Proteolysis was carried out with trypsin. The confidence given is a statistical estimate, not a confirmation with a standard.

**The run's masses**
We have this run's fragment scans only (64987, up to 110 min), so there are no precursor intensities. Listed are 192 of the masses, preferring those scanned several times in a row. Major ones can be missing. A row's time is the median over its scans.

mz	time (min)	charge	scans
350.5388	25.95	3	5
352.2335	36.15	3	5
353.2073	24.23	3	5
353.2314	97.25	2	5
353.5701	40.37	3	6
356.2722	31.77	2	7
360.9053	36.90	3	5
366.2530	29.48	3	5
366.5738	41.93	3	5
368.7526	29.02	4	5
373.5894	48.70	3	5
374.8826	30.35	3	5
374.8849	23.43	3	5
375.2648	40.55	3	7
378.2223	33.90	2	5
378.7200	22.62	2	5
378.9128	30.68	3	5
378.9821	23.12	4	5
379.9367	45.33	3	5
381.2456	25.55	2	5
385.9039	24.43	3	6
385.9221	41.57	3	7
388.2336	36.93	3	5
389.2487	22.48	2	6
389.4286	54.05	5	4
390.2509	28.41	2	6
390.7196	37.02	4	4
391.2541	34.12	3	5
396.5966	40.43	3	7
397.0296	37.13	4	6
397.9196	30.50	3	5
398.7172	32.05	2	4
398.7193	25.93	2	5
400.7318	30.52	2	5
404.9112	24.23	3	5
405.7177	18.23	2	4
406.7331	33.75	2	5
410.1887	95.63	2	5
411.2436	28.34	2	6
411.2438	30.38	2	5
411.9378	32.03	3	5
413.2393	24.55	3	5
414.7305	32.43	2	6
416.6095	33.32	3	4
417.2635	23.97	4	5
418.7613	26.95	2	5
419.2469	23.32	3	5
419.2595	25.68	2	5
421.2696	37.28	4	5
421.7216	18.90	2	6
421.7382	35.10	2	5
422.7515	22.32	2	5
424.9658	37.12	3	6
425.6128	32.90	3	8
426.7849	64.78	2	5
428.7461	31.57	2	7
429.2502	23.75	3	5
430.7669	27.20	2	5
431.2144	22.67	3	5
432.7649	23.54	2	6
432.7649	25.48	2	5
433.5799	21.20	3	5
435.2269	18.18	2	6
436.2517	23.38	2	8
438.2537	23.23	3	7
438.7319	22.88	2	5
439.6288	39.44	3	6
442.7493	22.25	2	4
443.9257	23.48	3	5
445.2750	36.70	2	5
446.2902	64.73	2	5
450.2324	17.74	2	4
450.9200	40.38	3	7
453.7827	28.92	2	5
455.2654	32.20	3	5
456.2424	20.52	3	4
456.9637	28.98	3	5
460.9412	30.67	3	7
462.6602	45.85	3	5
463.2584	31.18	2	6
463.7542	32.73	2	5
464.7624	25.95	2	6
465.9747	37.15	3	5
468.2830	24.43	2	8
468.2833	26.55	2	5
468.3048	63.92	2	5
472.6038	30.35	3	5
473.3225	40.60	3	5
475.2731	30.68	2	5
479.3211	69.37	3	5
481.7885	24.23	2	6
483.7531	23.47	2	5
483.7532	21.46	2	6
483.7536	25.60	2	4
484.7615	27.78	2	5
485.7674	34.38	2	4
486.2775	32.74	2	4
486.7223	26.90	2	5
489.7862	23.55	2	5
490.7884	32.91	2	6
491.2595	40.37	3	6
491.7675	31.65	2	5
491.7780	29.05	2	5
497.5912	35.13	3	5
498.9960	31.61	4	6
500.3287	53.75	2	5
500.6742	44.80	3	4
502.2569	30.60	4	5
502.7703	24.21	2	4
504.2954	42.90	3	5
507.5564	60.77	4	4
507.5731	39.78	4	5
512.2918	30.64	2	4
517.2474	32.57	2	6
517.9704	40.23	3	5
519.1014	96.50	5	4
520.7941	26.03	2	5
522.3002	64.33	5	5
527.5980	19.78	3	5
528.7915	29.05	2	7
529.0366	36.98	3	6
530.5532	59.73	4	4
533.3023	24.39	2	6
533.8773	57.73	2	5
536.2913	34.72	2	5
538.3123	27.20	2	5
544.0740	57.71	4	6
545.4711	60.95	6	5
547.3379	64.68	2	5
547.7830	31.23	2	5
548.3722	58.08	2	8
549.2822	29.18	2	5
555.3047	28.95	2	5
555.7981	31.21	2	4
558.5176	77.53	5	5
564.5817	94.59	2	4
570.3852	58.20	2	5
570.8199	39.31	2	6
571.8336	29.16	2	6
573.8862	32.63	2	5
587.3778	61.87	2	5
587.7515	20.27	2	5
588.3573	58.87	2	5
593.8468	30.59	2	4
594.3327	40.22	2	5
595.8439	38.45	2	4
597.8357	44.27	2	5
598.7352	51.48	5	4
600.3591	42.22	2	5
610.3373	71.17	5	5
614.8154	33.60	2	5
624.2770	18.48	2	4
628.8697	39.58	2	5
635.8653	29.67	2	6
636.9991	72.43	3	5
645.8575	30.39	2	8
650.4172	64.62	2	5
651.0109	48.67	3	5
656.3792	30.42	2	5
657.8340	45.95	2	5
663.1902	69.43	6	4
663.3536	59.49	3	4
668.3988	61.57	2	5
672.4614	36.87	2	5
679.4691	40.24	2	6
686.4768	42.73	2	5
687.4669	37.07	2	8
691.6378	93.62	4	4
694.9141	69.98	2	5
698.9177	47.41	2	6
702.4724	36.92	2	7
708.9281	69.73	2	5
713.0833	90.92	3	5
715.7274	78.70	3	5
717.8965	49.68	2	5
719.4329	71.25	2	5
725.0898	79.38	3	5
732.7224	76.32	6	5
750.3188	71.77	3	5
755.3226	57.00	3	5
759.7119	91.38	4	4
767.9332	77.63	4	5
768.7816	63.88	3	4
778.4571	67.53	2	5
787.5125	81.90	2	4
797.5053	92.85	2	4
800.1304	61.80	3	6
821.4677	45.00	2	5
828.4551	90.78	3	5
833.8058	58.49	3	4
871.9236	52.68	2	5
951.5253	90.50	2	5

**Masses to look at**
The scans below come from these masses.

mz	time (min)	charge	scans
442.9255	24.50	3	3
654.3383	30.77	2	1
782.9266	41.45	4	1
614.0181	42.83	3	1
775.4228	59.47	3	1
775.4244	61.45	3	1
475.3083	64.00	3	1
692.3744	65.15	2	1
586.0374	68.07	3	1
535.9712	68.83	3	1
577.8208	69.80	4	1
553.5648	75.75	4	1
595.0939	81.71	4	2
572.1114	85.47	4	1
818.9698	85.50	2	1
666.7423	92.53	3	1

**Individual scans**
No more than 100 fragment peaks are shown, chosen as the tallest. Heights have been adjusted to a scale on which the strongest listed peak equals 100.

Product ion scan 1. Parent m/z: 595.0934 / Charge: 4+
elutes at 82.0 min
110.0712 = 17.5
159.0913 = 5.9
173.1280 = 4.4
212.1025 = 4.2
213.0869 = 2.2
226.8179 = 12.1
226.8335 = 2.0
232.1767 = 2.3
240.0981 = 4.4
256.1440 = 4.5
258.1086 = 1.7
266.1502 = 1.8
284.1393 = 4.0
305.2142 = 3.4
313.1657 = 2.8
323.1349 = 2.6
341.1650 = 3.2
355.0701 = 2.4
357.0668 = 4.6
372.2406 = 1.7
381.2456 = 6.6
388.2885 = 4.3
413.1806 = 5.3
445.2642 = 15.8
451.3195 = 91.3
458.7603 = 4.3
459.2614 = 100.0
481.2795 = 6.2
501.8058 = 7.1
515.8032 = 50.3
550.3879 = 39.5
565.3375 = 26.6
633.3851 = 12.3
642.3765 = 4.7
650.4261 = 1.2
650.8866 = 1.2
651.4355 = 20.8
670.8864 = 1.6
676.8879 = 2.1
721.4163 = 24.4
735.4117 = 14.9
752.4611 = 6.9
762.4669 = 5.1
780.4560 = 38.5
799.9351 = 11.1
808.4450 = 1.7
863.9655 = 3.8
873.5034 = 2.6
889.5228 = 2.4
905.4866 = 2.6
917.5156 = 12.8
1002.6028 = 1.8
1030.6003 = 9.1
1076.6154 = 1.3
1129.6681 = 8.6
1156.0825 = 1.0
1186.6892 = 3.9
Proposed peptide: (tmtpro)-TVAGFHLVGPWEQTVK(tmtpro) 99%
Peaks accounted for:
- y1, 451.3195
- y2, 550.3879
- y3, 651.4355
- b4, 633.3851
- b5, 780.4560
- b6, 917.5156
- b6^2, 459.2614
- b7, 1030.6003
- b7^2, 515.8032
- b8, 1129.6681
- b8^2, 565.3375
- b9, 1186.6892
- b10^2, 642.3765
- b11^2, 735.4117
- b12^2, 799.9351
- b13^2, 863.9655
- y4-NH3, 762.4669
- y4-H2O^2, 381.2456
- b14-H2O^2, 905.4866
- a5, 752.4611
- a6, 889.5228
- a7, 1002.6028
- internal EQ-H2O, 240.0981
- internal PW-CO, 256.1440
- internal EQ, 258.1086
- internal PW, 284.1393
- internal PWE, 413.1806
- immonium H, 110.0712
- immonium W, 159.0913
- cleaved tag, 305.2142

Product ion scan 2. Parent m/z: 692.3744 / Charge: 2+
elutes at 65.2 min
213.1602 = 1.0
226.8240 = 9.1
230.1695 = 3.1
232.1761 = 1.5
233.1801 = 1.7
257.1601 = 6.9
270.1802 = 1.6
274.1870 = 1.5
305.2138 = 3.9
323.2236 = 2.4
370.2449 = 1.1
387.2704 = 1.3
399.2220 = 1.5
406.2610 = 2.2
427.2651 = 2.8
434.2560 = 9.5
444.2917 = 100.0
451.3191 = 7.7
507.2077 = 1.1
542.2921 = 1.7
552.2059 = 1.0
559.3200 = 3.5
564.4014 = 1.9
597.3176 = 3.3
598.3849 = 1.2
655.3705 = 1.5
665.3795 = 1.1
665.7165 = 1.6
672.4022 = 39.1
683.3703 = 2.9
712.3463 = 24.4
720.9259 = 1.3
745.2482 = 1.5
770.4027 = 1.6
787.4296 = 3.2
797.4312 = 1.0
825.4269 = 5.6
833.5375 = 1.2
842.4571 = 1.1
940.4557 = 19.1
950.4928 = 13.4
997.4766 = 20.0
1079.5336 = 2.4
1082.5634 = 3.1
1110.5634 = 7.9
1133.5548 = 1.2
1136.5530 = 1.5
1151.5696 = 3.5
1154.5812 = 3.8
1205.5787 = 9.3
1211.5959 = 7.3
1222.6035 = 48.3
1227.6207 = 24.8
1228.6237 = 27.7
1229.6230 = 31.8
Proposed peptide: (tmtpro)-EYDIDGLVR 99%
Peaks accounted for:
- y2, 274.1870
- y3, 387.2704
- y4, 444.2917
- y5, 559.3200
- y6, 672.4022
- y7, 787.4296
- y8, 950.4928
- b1, 434.2560
- b2, 597.3176
- b3, 712.3463
- b4, 825.4269
- b5, 940.4557
- b6, 997.4766
- b7, 1110.5634
- y2-NH3, 257.1601
- y3-NH3, 370.2449
- y4-NH3, 427.2651
- y5-NH3, 542.2921
- y6-NH3, 655.3705
- y7-NH3, 770.4027
- a1, 406.2610
- a4, 797.4312
- a7, 1082.5634
- prec-H2O^2, 683.3703
- internal LV, 213.1602
- internal GLV, 270.1802
- internal IDGL, 399.2220
- internal YDID, 507.2077
- cleaved tag, 305.2138

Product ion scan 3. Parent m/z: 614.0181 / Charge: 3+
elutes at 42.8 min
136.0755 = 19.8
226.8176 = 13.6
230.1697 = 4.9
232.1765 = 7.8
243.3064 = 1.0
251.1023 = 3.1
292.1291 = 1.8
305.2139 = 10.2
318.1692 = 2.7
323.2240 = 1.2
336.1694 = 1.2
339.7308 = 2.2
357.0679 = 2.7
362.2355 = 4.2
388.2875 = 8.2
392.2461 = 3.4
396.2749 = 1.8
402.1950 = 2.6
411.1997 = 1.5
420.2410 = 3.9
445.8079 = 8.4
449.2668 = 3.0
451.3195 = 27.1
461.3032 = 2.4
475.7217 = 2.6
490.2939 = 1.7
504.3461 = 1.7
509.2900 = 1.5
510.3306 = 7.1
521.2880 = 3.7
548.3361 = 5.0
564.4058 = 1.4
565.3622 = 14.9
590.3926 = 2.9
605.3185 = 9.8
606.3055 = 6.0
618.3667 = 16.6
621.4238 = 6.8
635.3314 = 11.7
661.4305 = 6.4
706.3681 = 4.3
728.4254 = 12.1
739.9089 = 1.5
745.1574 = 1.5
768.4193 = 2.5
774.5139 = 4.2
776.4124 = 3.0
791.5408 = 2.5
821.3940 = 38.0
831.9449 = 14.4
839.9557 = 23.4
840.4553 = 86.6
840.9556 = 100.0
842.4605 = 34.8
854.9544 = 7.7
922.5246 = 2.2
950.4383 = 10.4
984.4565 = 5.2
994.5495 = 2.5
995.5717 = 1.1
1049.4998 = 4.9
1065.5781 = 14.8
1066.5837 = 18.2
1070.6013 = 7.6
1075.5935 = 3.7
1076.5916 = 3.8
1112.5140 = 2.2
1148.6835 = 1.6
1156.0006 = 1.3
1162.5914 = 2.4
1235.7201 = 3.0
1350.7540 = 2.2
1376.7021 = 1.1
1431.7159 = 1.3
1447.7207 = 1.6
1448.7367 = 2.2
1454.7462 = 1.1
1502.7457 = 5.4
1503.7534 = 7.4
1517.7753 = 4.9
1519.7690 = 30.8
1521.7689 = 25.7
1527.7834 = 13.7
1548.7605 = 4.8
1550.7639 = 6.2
Proposed peptide: (tmtpro)-GQDSEEVIAK(tmtpro)R 99%
Peaks accounted for:
- y3^2, 339.7308
- y4, 791.5408
- y4^2, 396.2749
- y5^2, 445.8079
- y6^2, 510.3306
- y7, 1148.6835
- y8, 1235.7201
- y8^2, 618.3667
- y9, 1350.7540
- y10^2, 739.9089
- b1, 362.2355
- b2, 490.2939
- b3, 605.3185
- b5, 821.3940
- b6, 950.4383
- b7, 1049.4998
- b8, 1162.5914
- y2-NH3, 590.3926
- y3-NH3, 661.4305
- y4-NH3, 774.5139
- cleaved tag, 305.2139
Probable co-eluting peptide: (tmtpro)-SENADYQYNK(tmtpro), charge 3, m/z 613.99; its peaks: y1 451.3195, b2 521.2880, y2 565.3622, b3 635.3314, b4 706.3681, y3 728.4254, b6 984.4565, b7 1112.5140

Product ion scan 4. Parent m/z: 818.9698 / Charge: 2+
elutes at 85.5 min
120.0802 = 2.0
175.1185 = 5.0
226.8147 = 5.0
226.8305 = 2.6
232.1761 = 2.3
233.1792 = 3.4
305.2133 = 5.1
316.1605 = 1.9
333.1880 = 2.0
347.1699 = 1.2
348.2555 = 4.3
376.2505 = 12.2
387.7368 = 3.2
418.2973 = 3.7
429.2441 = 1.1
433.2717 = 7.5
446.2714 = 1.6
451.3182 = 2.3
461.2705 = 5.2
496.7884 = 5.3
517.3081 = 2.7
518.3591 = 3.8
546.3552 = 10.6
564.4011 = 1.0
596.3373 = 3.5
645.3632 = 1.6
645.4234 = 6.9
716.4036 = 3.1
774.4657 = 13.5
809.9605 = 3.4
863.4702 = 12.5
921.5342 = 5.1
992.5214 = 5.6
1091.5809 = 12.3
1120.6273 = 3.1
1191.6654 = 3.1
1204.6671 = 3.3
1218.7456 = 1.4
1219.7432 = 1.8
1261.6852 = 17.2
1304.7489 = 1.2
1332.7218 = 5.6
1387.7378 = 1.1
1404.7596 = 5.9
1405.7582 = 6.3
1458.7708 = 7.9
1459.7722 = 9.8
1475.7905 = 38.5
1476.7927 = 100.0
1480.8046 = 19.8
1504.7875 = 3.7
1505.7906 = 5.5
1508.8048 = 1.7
Proposed peptide: (tmtpro)-AGIVEFAQALSAR 99%
Peaks accounted for:
- y1, 175.1185
- y3, 333.1880
- y4, 446.2714
- y5, 517.3081
- y6, 645.3632
- y7, 716.4036
- y8, 863.4702
- y9, 992.5214
- y10, 1091.5809
- y11, 1204.6671
- y12, 1261.6852
- b1, 376.2505
- b2, 433.2717
- b3, 546.3552
- b4, 645.4234
- b5, 774.4657
- b6, 921.5342
- b8, 1120.6273
- b9, 1191.6654
- b10, 1304.7489
- y3-NH3, 316.1605
- y4-NH3, 429.2441
- a1, 348.2555
- a3, 518.3591
- prec-H2O^2, 809.9605
- internal FAQ, 347.1699
- immonium F, 120.0802
- cleaved tag, 305.2133

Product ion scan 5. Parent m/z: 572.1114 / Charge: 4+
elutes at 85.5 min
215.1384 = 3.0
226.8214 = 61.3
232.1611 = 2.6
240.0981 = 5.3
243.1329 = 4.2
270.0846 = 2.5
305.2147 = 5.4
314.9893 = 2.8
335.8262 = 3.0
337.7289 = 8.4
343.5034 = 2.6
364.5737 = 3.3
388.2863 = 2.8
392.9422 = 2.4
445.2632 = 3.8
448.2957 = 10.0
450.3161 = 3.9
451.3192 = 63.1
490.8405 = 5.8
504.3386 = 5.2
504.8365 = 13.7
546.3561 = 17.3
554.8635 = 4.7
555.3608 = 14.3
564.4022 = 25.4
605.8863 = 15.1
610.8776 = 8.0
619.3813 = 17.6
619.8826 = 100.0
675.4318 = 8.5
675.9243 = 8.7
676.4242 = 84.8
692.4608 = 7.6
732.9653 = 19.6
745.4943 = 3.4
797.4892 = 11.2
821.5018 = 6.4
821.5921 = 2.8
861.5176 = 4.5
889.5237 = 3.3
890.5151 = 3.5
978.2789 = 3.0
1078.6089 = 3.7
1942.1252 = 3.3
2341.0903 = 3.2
Proposed peptide: (tmtpro)-K(tmtpro)TGITELLEQIK(tmtpro) 99%
Peaks accounted for:
- y1, 451.3192
- y2, 564.4022
- y3, 692.4608
- y4, 821.5018
- b3^2, 448.2957
- b4^2, 504.8365
- b5^2, 555.3608
- b6^2, 619.8826
- b7^2, 676.4242
- b8^2, 732.9653
- b9^2, 797.4892
- b10^2, 861.5176
- y3-NH3, 675.4318
- b5-H2O^2, 546.3561
- b6-H2O^2, 610.8776
- internal IT, 215.1384
- internal EL, 243.1329
- cleaved tag, 305.2147

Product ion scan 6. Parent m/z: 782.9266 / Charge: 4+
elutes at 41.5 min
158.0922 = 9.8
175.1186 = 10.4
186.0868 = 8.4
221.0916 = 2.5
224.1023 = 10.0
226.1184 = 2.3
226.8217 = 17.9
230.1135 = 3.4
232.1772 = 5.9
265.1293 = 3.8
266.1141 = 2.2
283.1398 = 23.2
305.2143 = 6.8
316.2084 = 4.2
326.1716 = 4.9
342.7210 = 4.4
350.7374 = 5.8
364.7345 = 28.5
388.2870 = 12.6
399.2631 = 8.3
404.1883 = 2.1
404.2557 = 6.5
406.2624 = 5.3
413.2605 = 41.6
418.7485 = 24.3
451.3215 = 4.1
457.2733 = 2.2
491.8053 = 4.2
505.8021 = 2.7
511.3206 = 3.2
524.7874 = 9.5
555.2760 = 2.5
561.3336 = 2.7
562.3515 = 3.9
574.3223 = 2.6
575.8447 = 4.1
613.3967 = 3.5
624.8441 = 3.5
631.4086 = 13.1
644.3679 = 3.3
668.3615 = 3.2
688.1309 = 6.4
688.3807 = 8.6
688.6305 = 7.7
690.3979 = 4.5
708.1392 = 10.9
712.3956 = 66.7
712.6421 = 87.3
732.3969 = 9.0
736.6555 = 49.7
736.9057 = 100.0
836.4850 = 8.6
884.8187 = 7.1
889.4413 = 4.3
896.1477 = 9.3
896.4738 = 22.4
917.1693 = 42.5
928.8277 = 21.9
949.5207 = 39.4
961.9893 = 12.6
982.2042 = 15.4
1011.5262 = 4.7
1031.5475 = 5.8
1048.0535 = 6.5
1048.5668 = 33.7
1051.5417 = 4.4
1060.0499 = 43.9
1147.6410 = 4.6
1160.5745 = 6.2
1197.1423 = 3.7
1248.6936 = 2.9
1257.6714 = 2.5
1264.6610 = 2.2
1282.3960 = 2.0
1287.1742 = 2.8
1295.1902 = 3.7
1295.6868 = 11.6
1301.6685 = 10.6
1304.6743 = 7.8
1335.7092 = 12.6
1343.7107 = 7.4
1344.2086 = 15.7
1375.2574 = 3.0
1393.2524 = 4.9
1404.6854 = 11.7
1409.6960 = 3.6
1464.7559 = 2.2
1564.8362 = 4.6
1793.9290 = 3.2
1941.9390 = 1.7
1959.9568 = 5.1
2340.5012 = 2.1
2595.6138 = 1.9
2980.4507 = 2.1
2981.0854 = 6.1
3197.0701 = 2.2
Proposed peptide: NAPPPTK(tmtpro)PVETQTQSTVPDK(tmtpro)NDR 99%
Peaks accounted for:
- y1, 175.1186
- y3, 404.1883
- y4, 836.4850
- y4^2, 418.7485
- y6, 1048.5668
- y6^2, 524.7874
- y7, 1147.6410
- y7^2, 574.3223
- y8, 1248.6936
- y8^2, 624.8441
- y9, 1335.7092
- y9^2, 668.3615
- y10^2, 732.3969
- y13, 1793.9290
- y14^2, 961.9893
- y15^2, 1011.5262
- y16^2, 1060.0499
- y18^3, 884.8187
- y19^2, 1375.2574
- y19^3, 917.1693
- y20^3, 949.5207
- y20^4, 712.3956
- y21^4, 736.6555
- b2, 186.0868
- b3, 283.1398
- b7^2, 505.8021
- y6-NH3, 1031.5475
- y16-NH3^2, 1051.5417
- b3-H2O, 265.1293
- b3-NH3, 266.1141
- a2, 158.0922
- prec^2, 1564.8362
- internal PVE, 326.1716
- internal PVETQ, 555.2760
- internal PTK(tmtpro)-H2O, 613.3967
- internal PTK(tmtpro), 631.4086
- cleaved tag, 305.2143
- y20^4 M+1, 712.6421
- y21^4 M+1, 736.9057

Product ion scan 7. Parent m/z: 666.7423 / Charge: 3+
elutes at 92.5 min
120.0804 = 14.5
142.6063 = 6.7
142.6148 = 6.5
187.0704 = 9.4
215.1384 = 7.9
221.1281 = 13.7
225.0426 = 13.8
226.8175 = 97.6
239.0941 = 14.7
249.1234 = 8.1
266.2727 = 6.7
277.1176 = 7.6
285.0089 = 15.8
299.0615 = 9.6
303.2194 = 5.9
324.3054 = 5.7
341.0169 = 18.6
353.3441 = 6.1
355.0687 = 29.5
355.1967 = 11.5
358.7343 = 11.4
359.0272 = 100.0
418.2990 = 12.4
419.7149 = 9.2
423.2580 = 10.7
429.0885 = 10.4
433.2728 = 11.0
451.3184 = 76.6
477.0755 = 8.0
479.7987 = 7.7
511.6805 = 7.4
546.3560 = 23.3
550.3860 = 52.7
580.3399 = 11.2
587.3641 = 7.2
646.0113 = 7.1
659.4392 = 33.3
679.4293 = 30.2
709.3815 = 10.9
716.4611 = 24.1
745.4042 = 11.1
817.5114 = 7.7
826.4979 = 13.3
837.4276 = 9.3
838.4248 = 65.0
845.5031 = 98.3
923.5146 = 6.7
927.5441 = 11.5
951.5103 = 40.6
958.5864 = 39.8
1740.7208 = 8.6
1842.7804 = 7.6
Proposed peptide: (tmtpro)-LAGIGELITFEVK(tmtpro) 99%
Peaks accounted for:
- y1, 451.3184
- y2, 550.3860
- y3, 679.4293
- y4, 826.4979
- y5, 927.5441
- b1, 418.2990
- b3, 546.3560
- b4, 659.4392
- b5, 716.4611
- b6, 845.5031
- b7, 958.5864
- a6, 817.5114
- immonium F, 120.0804

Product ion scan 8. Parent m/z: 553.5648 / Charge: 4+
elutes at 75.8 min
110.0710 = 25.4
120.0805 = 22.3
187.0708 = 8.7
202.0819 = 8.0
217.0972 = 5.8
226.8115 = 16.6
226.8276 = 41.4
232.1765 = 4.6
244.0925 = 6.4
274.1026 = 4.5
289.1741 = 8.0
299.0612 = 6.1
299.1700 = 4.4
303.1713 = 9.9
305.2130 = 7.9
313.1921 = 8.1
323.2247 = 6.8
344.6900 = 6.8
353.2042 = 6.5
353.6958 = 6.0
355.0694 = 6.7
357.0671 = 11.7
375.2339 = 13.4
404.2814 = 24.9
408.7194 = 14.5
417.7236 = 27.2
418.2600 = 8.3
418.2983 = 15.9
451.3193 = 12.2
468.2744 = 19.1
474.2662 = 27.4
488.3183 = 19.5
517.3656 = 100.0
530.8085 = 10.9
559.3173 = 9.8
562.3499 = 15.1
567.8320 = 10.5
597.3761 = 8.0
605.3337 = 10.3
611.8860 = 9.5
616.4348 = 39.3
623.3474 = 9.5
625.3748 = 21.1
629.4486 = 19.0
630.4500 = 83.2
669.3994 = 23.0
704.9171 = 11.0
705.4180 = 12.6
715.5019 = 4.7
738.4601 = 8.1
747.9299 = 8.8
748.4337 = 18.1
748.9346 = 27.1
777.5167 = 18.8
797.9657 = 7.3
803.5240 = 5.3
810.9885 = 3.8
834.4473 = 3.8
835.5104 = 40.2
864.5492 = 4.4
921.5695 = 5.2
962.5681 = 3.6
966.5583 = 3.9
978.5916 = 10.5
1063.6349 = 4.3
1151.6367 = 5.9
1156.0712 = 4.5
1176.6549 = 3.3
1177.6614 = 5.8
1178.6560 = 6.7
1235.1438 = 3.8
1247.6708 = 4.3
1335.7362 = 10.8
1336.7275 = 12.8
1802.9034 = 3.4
Proposed peptide: (tmtpro)-YHTQLLGQMPLHISLR 99%
Peaks accounted for:
- y3, 375.2339
- y4, 488.3183
- y5, 625.3748
- y5^2, 313.1921
- y6, 738.4601
- y7, 835.5104
- y7^2, 418.2600
- y8, 966.5583
- y10, 1151.6367
- b1, 468.2744
- b2, 605.3337
- b2^2, 303.1713
- b3^2, 353.6958
- b4, 834.4473
- b4^2, 417.7236
- b5^2, 474.2662
- b6^2, 530.8085
- b7^2, 559.3173
- b8^2, 623.3474
- b3-H2O^2, 344.6900
- b4-H2O^2, 408.7194
- internal LGQ, 299.1700
- immonium H, 110.0710
- cleaved tag, 305.2130

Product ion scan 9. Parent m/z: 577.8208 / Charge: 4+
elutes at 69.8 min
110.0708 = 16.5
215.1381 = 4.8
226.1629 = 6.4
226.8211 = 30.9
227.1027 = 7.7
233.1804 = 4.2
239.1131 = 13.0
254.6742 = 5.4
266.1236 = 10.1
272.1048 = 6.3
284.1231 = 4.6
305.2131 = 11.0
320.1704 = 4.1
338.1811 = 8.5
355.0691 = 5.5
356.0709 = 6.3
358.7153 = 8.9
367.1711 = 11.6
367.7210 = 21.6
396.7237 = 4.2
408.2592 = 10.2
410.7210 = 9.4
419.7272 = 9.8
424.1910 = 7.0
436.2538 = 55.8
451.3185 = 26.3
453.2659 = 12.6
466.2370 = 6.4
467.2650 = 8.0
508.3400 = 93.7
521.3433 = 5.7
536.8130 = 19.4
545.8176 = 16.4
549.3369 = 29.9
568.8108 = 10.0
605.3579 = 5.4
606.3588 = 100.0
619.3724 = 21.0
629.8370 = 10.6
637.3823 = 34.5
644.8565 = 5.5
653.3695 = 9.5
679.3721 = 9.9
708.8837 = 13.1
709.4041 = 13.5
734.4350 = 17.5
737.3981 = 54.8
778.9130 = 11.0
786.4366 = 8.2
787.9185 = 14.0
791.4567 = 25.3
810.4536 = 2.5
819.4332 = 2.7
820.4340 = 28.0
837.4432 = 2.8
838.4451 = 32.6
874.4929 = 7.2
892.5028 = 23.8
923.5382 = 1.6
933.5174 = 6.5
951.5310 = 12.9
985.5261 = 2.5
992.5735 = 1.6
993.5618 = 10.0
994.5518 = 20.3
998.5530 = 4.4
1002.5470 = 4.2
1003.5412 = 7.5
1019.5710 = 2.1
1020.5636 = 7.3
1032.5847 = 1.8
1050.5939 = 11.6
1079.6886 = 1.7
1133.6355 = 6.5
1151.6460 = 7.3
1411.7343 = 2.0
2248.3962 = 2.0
Proposed peptide: (tmtpro)-MIGMTLVTHQTGPEGK(tmtpro) 99%
Peaks accounted for:
- y1, 451.3185
- y1^2, 226.1629
- y2, 508.3400
- y2^2, 254.6742
- y3, 637.3823
- y4, 734.4350
- y4^2, 367.7210
- y5, 791.4567
- y6, 892.5028
- y7, 1020.5636
- y9^2, 629.8370
- y10^2, 679.3721
- y12^2, 786.4366
- b1, 436.2538
- b2, 549.3369
- b3, 606.3588
- b4, 737.3981
- b5, 838.4451
- b6, 951.5310
- b7, 1050.5939
- b8, 1151.6460
- b9^2, 644.8565
- b10^2, 708.8837
- b12^2, 787.9185
- y3-H2O, 619.3724
- y4-H2O^2, 358.7153
- y6-H2O, 874.4929
- y7-H2O, 1002.5470
- y7-NH3, 1003.5412
- b5-H2O, 820.4340
- b6-H2O, 933.5174
- b7-H2O, 1032.5847
- b8-H2O, 1133.6355
- b12-H2O^2, 778.9130
- a1, 408.2592
- a2, 521.3433
- a4, 709.4041
- a5, 810.4536
- a6, 923.5382
- internal TL, 215.1381
- internal PE, 227.1027
- internal TH, 239.1131
- internal HQ, 266.1236
- internal GPE, 284.1231
- internal VTH-H2O, 320.1704
- internal VTH, 338.1811
- internal THQ, 367.1711
- internal HQTG, 424.1910
- internal VTHQ, 466.2370
- immonium H, 110.0708
- cleaved tag, 305.2131

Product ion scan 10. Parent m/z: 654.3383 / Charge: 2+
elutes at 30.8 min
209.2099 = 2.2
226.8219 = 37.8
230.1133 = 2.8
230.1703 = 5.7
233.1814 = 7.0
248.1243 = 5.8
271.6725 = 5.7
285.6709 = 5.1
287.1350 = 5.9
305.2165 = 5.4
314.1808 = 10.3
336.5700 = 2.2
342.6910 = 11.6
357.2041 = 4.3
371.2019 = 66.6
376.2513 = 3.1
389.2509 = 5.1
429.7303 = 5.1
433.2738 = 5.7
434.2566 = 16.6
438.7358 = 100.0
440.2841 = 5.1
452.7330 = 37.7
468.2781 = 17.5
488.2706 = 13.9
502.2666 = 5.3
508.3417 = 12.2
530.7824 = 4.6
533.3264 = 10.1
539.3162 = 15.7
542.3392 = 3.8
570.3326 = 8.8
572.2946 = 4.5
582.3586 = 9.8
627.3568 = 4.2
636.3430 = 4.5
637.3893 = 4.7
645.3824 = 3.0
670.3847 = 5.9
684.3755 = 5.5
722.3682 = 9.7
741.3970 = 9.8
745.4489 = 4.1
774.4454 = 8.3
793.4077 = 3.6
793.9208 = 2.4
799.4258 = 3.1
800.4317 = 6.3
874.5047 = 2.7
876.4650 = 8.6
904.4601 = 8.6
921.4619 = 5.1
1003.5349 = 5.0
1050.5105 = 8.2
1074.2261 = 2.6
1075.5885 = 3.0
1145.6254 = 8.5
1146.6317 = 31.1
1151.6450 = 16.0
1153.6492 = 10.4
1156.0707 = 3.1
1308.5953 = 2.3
Proposed peptide: (tmtpro)-AGHGGGYVGTQ 99%
Peaks accounted for:
- y2, 248.1243
- b1, 376.2513
- b2, 433.2738
- b3, 570.3326
- b4, 627.3568
- b5, 684.3755
- b5^2, 342.6910
- b6, 741.3970
- b6^2, 371.2019
- b7, 904.4601
- b7^2, 452.7330
- b8, 1003.5349
- b8^2, 502.2666
- b9^2, 530.7824
- y2-H2O, 230.1133
- y3-H2O, 287.1350
- b10-H2O^2, 572.2946
- a3, 542.3392
- a7, 876.4650
- cleaved tag, 305.2165

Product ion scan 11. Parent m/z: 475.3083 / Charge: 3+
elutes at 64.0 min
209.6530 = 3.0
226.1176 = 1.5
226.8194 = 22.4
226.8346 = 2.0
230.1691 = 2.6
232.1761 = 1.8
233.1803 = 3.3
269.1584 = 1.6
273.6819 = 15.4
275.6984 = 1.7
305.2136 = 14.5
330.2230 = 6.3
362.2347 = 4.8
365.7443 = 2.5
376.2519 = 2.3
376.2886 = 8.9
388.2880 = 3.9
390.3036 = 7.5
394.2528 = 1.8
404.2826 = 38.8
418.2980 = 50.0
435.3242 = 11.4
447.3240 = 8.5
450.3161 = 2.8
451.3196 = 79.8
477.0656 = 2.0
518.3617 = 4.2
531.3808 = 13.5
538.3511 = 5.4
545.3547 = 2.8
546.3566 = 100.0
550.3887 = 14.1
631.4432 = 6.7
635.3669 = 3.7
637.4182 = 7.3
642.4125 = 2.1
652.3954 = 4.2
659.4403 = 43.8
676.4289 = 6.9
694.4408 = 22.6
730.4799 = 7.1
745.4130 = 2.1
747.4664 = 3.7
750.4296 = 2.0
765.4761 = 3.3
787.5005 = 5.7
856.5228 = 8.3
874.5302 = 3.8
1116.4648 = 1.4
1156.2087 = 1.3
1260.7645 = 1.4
Proposed peptide: (tmtpro)-LQLAGSVK(tmtpro) 99%
Peaks accounted for:
- y1, 451.3196
- y2, 550.3887
- y2^2, 275.6984
- y3, 637.4182
- y4, 694.4408
- y5, 765.4761
- b1, 418.2980
- b2, 546.3566
- b3, 659.4403
- b4, 730.4799
- b5, 787.5005
- b6, 874.5302
- y4-H2O, 676.4289
- y5-H2O, 747.4664
- b3-NH3, 642.4125
- b6-H2O, 856.5228
- a1, 390.3036
- a2, 518.3617
- a3, 631.4432
- cleaved tag, 305.2136

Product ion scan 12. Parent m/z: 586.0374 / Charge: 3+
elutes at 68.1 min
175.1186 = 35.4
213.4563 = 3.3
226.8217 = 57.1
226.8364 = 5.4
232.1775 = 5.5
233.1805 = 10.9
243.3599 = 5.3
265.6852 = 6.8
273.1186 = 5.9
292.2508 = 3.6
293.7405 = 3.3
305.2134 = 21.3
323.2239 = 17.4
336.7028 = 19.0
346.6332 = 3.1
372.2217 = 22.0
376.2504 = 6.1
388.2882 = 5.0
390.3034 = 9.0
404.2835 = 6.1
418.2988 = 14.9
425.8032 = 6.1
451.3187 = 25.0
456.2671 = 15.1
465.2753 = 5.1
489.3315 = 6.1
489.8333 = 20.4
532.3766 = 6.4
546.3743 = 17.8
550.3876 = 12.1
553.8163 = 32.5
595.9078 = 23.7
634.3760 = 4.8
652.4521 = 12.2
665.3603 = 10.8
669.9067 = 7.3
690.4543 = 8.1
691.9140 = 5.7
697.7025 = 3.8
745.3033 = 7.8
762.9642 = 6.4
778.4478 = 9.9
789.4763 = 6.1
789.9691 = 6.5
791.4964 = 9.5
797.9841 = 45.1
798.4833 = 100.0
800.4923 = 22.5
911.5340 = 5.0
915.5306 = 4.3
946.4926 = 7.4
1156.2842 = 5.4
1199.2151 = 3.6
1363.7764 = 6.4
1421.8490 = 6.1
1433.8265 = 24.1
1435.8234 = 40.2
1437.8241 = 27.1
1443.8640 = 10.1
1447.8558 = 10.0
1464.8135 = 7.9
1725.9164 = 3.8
Proposed peptide: (tmtpro)-IK(tmtpro)QIVLYDR 99%
Peaks accounted for:
- y1, 175.1186
- y5, 665.3603
- y6, 778.4478
- y8^2, 669.9067
- b1, 418.2988
- b2^2, 425.8032
- b3^2, 489.8333
- b4^2, 546.3743
- b5^2, 595.9078
- b6^2, 652.4521
- b8^2, 791.4964
- y2-NH3, 273.1186
- a1, 390.3034
- cleaved tag, 305.2134

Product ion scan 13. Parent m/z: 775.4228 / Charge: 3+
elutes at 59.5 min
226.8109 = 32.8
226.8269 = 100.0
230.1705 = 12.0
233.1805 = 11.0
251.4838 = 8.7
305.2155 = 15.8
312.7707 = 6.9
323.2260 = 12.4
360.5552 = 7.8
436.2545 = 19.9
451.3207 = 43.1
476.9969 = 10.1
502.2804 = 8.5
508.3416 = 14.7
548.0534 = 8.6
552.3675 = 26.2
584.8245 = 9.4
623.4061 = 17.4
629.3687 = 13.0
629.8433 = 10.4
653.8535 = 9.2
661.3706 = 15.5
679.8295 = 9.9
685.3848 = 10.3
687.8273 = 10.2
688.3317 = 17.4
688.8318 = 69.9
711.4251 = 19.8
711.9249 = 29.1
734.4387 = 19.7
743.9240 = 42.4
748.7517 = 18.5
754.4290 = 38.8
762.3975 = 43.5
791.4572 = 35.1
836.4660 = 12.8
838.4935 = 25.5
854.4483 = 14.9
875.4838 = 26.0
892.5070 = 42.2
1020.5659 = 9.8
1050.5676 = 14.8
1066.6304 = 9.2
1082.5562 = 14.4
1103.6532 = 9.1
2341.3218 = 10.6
Against scan 9, this peptide measures about 15.99 Da heavier. Recurring here: scan 9's b1, y1, y2, y4, y5, y6, y7 and y9^2. Moved by the same mass: scan 9's b5 to 854.4483.
Proposed peptide: (tmtpro)-MIGM(ox)TLVTHQTGPEGK(tmtpro) 95%
Peaks accounted for:
- y1, 451.3207
- y2, 508.3416
- y4, 734.4387
- y5, 791.4572
- y6, 892.5070
- y7, 1020.5659
- y9^2, 629.8433
- b1, 436.2545
- b5, 854.4483
- y6-NH3, 875.4838
- b8-CH4SO, 1103.6532
- cleaved tag, 305.2155

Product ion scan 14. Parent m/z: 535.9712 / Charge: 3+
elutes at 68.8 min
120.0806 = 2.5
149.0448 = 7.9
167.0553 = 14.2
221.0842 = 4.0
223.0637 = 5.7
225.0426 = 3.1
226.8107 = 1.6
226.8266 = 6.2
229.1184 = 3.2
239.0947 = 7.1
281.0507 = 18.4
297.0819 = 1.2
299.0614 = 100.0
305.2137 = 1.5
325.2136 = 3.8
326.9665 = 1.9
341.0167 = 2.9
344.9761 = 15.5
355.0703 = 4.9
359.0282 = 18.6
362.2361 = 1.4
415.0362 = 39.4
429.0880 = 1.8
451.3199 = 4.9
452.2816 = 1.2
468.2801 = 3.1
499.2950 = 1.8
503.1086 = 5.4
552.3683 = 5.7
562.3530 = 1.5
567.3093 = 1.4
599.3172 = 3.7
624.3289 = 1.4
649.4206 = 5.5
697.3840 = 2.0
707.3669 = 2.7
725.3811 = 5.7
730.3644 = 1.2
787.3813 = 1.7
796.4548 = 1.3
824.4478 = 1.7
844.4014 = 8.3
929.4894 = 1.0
Proposed peptide: (tmtpro)-YMMGGIPTK(tmtpro) 90%
Peaks accounted for:
- y1, 451.3199
- y2, 552.3683
- y3, 649.4206
- y3^2, 325.2136
- b1, 468.2801
- b2, 599.3172
- b3, 730.3644
- b4, 787.3813
- b5, 844.4014
- cleaved tag, 305.2137

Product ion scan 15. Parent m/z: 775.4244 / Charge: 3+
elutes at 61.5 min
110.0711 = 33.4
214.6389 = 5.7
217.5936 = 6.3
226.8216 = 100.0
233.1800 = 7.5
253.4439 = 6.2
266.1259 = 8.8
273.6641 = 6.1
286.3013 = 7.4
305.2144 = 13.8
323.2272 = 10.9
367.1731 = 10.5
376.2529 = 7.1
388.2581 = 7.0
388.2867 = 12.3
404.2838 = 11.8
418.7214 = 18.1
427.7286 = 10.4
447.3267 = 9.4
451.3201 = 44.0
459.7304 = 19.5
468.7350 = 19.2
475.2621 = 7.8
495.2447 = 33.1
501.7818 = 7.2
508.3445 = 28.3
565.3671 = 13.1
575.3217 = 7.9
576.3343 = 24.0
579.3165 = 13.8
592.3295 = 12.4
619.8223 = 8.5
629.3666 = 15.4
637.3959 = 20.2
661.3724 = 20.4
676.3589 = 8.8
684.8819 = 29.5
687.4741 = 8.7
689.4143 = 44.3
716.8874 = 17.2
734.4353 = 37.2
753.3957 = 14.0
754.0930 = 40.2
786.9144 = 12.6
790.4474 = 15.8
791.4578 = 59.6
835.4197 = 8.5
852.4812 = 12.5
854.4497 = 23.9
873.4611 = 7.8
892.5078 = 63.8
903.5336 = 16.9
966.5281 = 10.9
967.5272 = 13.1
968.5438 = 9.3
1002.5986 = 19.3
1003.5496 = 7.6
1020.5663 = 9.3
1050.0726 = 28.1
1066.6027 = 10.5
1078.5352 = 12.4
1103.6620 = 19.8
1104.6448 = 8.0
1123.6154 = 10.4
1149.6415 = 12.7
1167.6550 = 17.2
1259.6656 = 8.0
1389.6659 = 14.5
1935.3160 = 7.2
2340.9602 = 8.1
Same precursor as scan 13, but 2 min later. A modification may sit on another residue here, which would move the fragments between the two sites. Recurring here: scan 13's b5, y1, y2, y4, y5, y6 and y7.
Proposed peptide: (tmtpro)-M(ox)IGMTLVTHQTGPEGK(tmtpro) 75%; (tmtpro)-MIGM(ox)TLVTHQTGPEGK(tmtpro) 25%
The peaks do not settle the modification site.
Peaks accounted for (first sequence):
- y1, 451.3201
- y2, 508.3445
- y3, 637.3959
- y4, 734.4353
- y5, 791.4578
- y6, 892.5078
- y7, 1020.5663
- y8^2, 579.3165
- b4, 753.3957
- b5, 854.4497
- b6, 967.5272
- b7, 1066.6027
- b8, 1167.6550
- b10^2, 716.8874
- y7-NH3, 1003.5496
- y7-H2O^2, 501.7818
- b5-CH4SO, 790.4474
- b6-CH4SO, 903.5336
- b7-CH4SO, 1002.5986
- b8-H2O, 1149.6415
- b12-H2O^2, 786.9144
- prec-CH4SO^3, 754.0930
- internal THQ, 367.1731
- immonium H, 110.0711
- cleaved tag, 305.2144

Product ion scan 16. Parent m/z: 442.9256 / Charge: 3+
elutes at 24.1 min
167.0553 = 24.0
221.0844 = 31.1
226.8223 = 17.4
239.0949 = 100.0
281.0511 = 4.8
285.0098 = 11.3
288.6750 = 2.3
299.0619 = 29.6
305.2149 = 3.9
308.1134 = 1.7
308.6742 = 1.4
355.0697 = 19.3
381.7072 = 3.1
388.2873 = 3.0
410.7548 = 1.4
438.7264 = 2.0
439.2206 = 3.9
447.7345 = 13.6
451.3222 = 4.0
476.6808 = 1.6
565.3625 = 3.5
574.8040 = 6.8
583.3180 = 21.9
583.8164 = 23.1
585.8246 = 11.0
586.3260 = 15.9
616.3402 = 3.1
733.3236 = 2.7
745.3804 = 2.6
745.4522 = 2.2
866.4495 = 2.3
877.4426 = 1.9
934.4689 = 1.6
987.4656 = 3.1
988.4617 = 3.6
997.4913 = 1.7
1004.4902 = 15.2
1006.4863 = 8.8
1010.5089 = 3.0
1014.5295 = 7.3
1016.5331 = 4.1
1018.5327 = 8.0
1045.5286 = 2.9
Proposed peptide: no reliable match

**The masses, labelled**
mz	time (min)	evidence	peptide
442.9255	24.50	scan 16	unknown
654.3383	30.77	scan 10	(tmtpro)-AGHGGGYVGTQ
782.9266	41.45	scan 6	NAPPPTK(tmtpro)PVETQTQSTVPDK(tmtpro)NDR
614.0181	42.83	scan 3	(tmtpro)-GQDSEEVIAK(tmtpro)R
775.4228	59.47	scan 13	(tmtpro)-MIGM(ox)TLVTHQTGPEGK(tmtpro)
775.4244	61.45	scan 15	(tmtpro)-M(ox)IGMTLVTHQTGPEGK(tmtpro) (site uncertain)
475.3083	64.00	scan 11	(tmtpro)-LQLAGSVK(tmtpro)
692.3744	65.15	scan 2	(tmtpro)-EYDIDGLVR
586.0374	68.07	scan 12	(tmtpro)-IK(tmtpro)QIVLYDR
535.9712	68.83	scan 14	(tmtpro)-YMMGGIPTK(tmtpro)
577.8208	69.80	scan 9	(tmtpro)-MIGMTLVTHQTGPEGK(tmtpro)
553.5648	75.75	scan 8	(tmtpro)-YHTQLLGQMPLHISLR
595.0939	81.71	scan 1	(tmtpro)-TVAGFHLVGPWEQTVK(tmtpro)
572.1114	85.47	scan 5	(tmtpro)-K(tmtpro)TGITELLEQIK(tmtpro)
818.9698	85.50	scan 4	(tmtpro)-AGIVEFAQALSAR
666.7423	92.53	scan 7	(tmtpro)-LAGIGELITFEVK(tmtpro)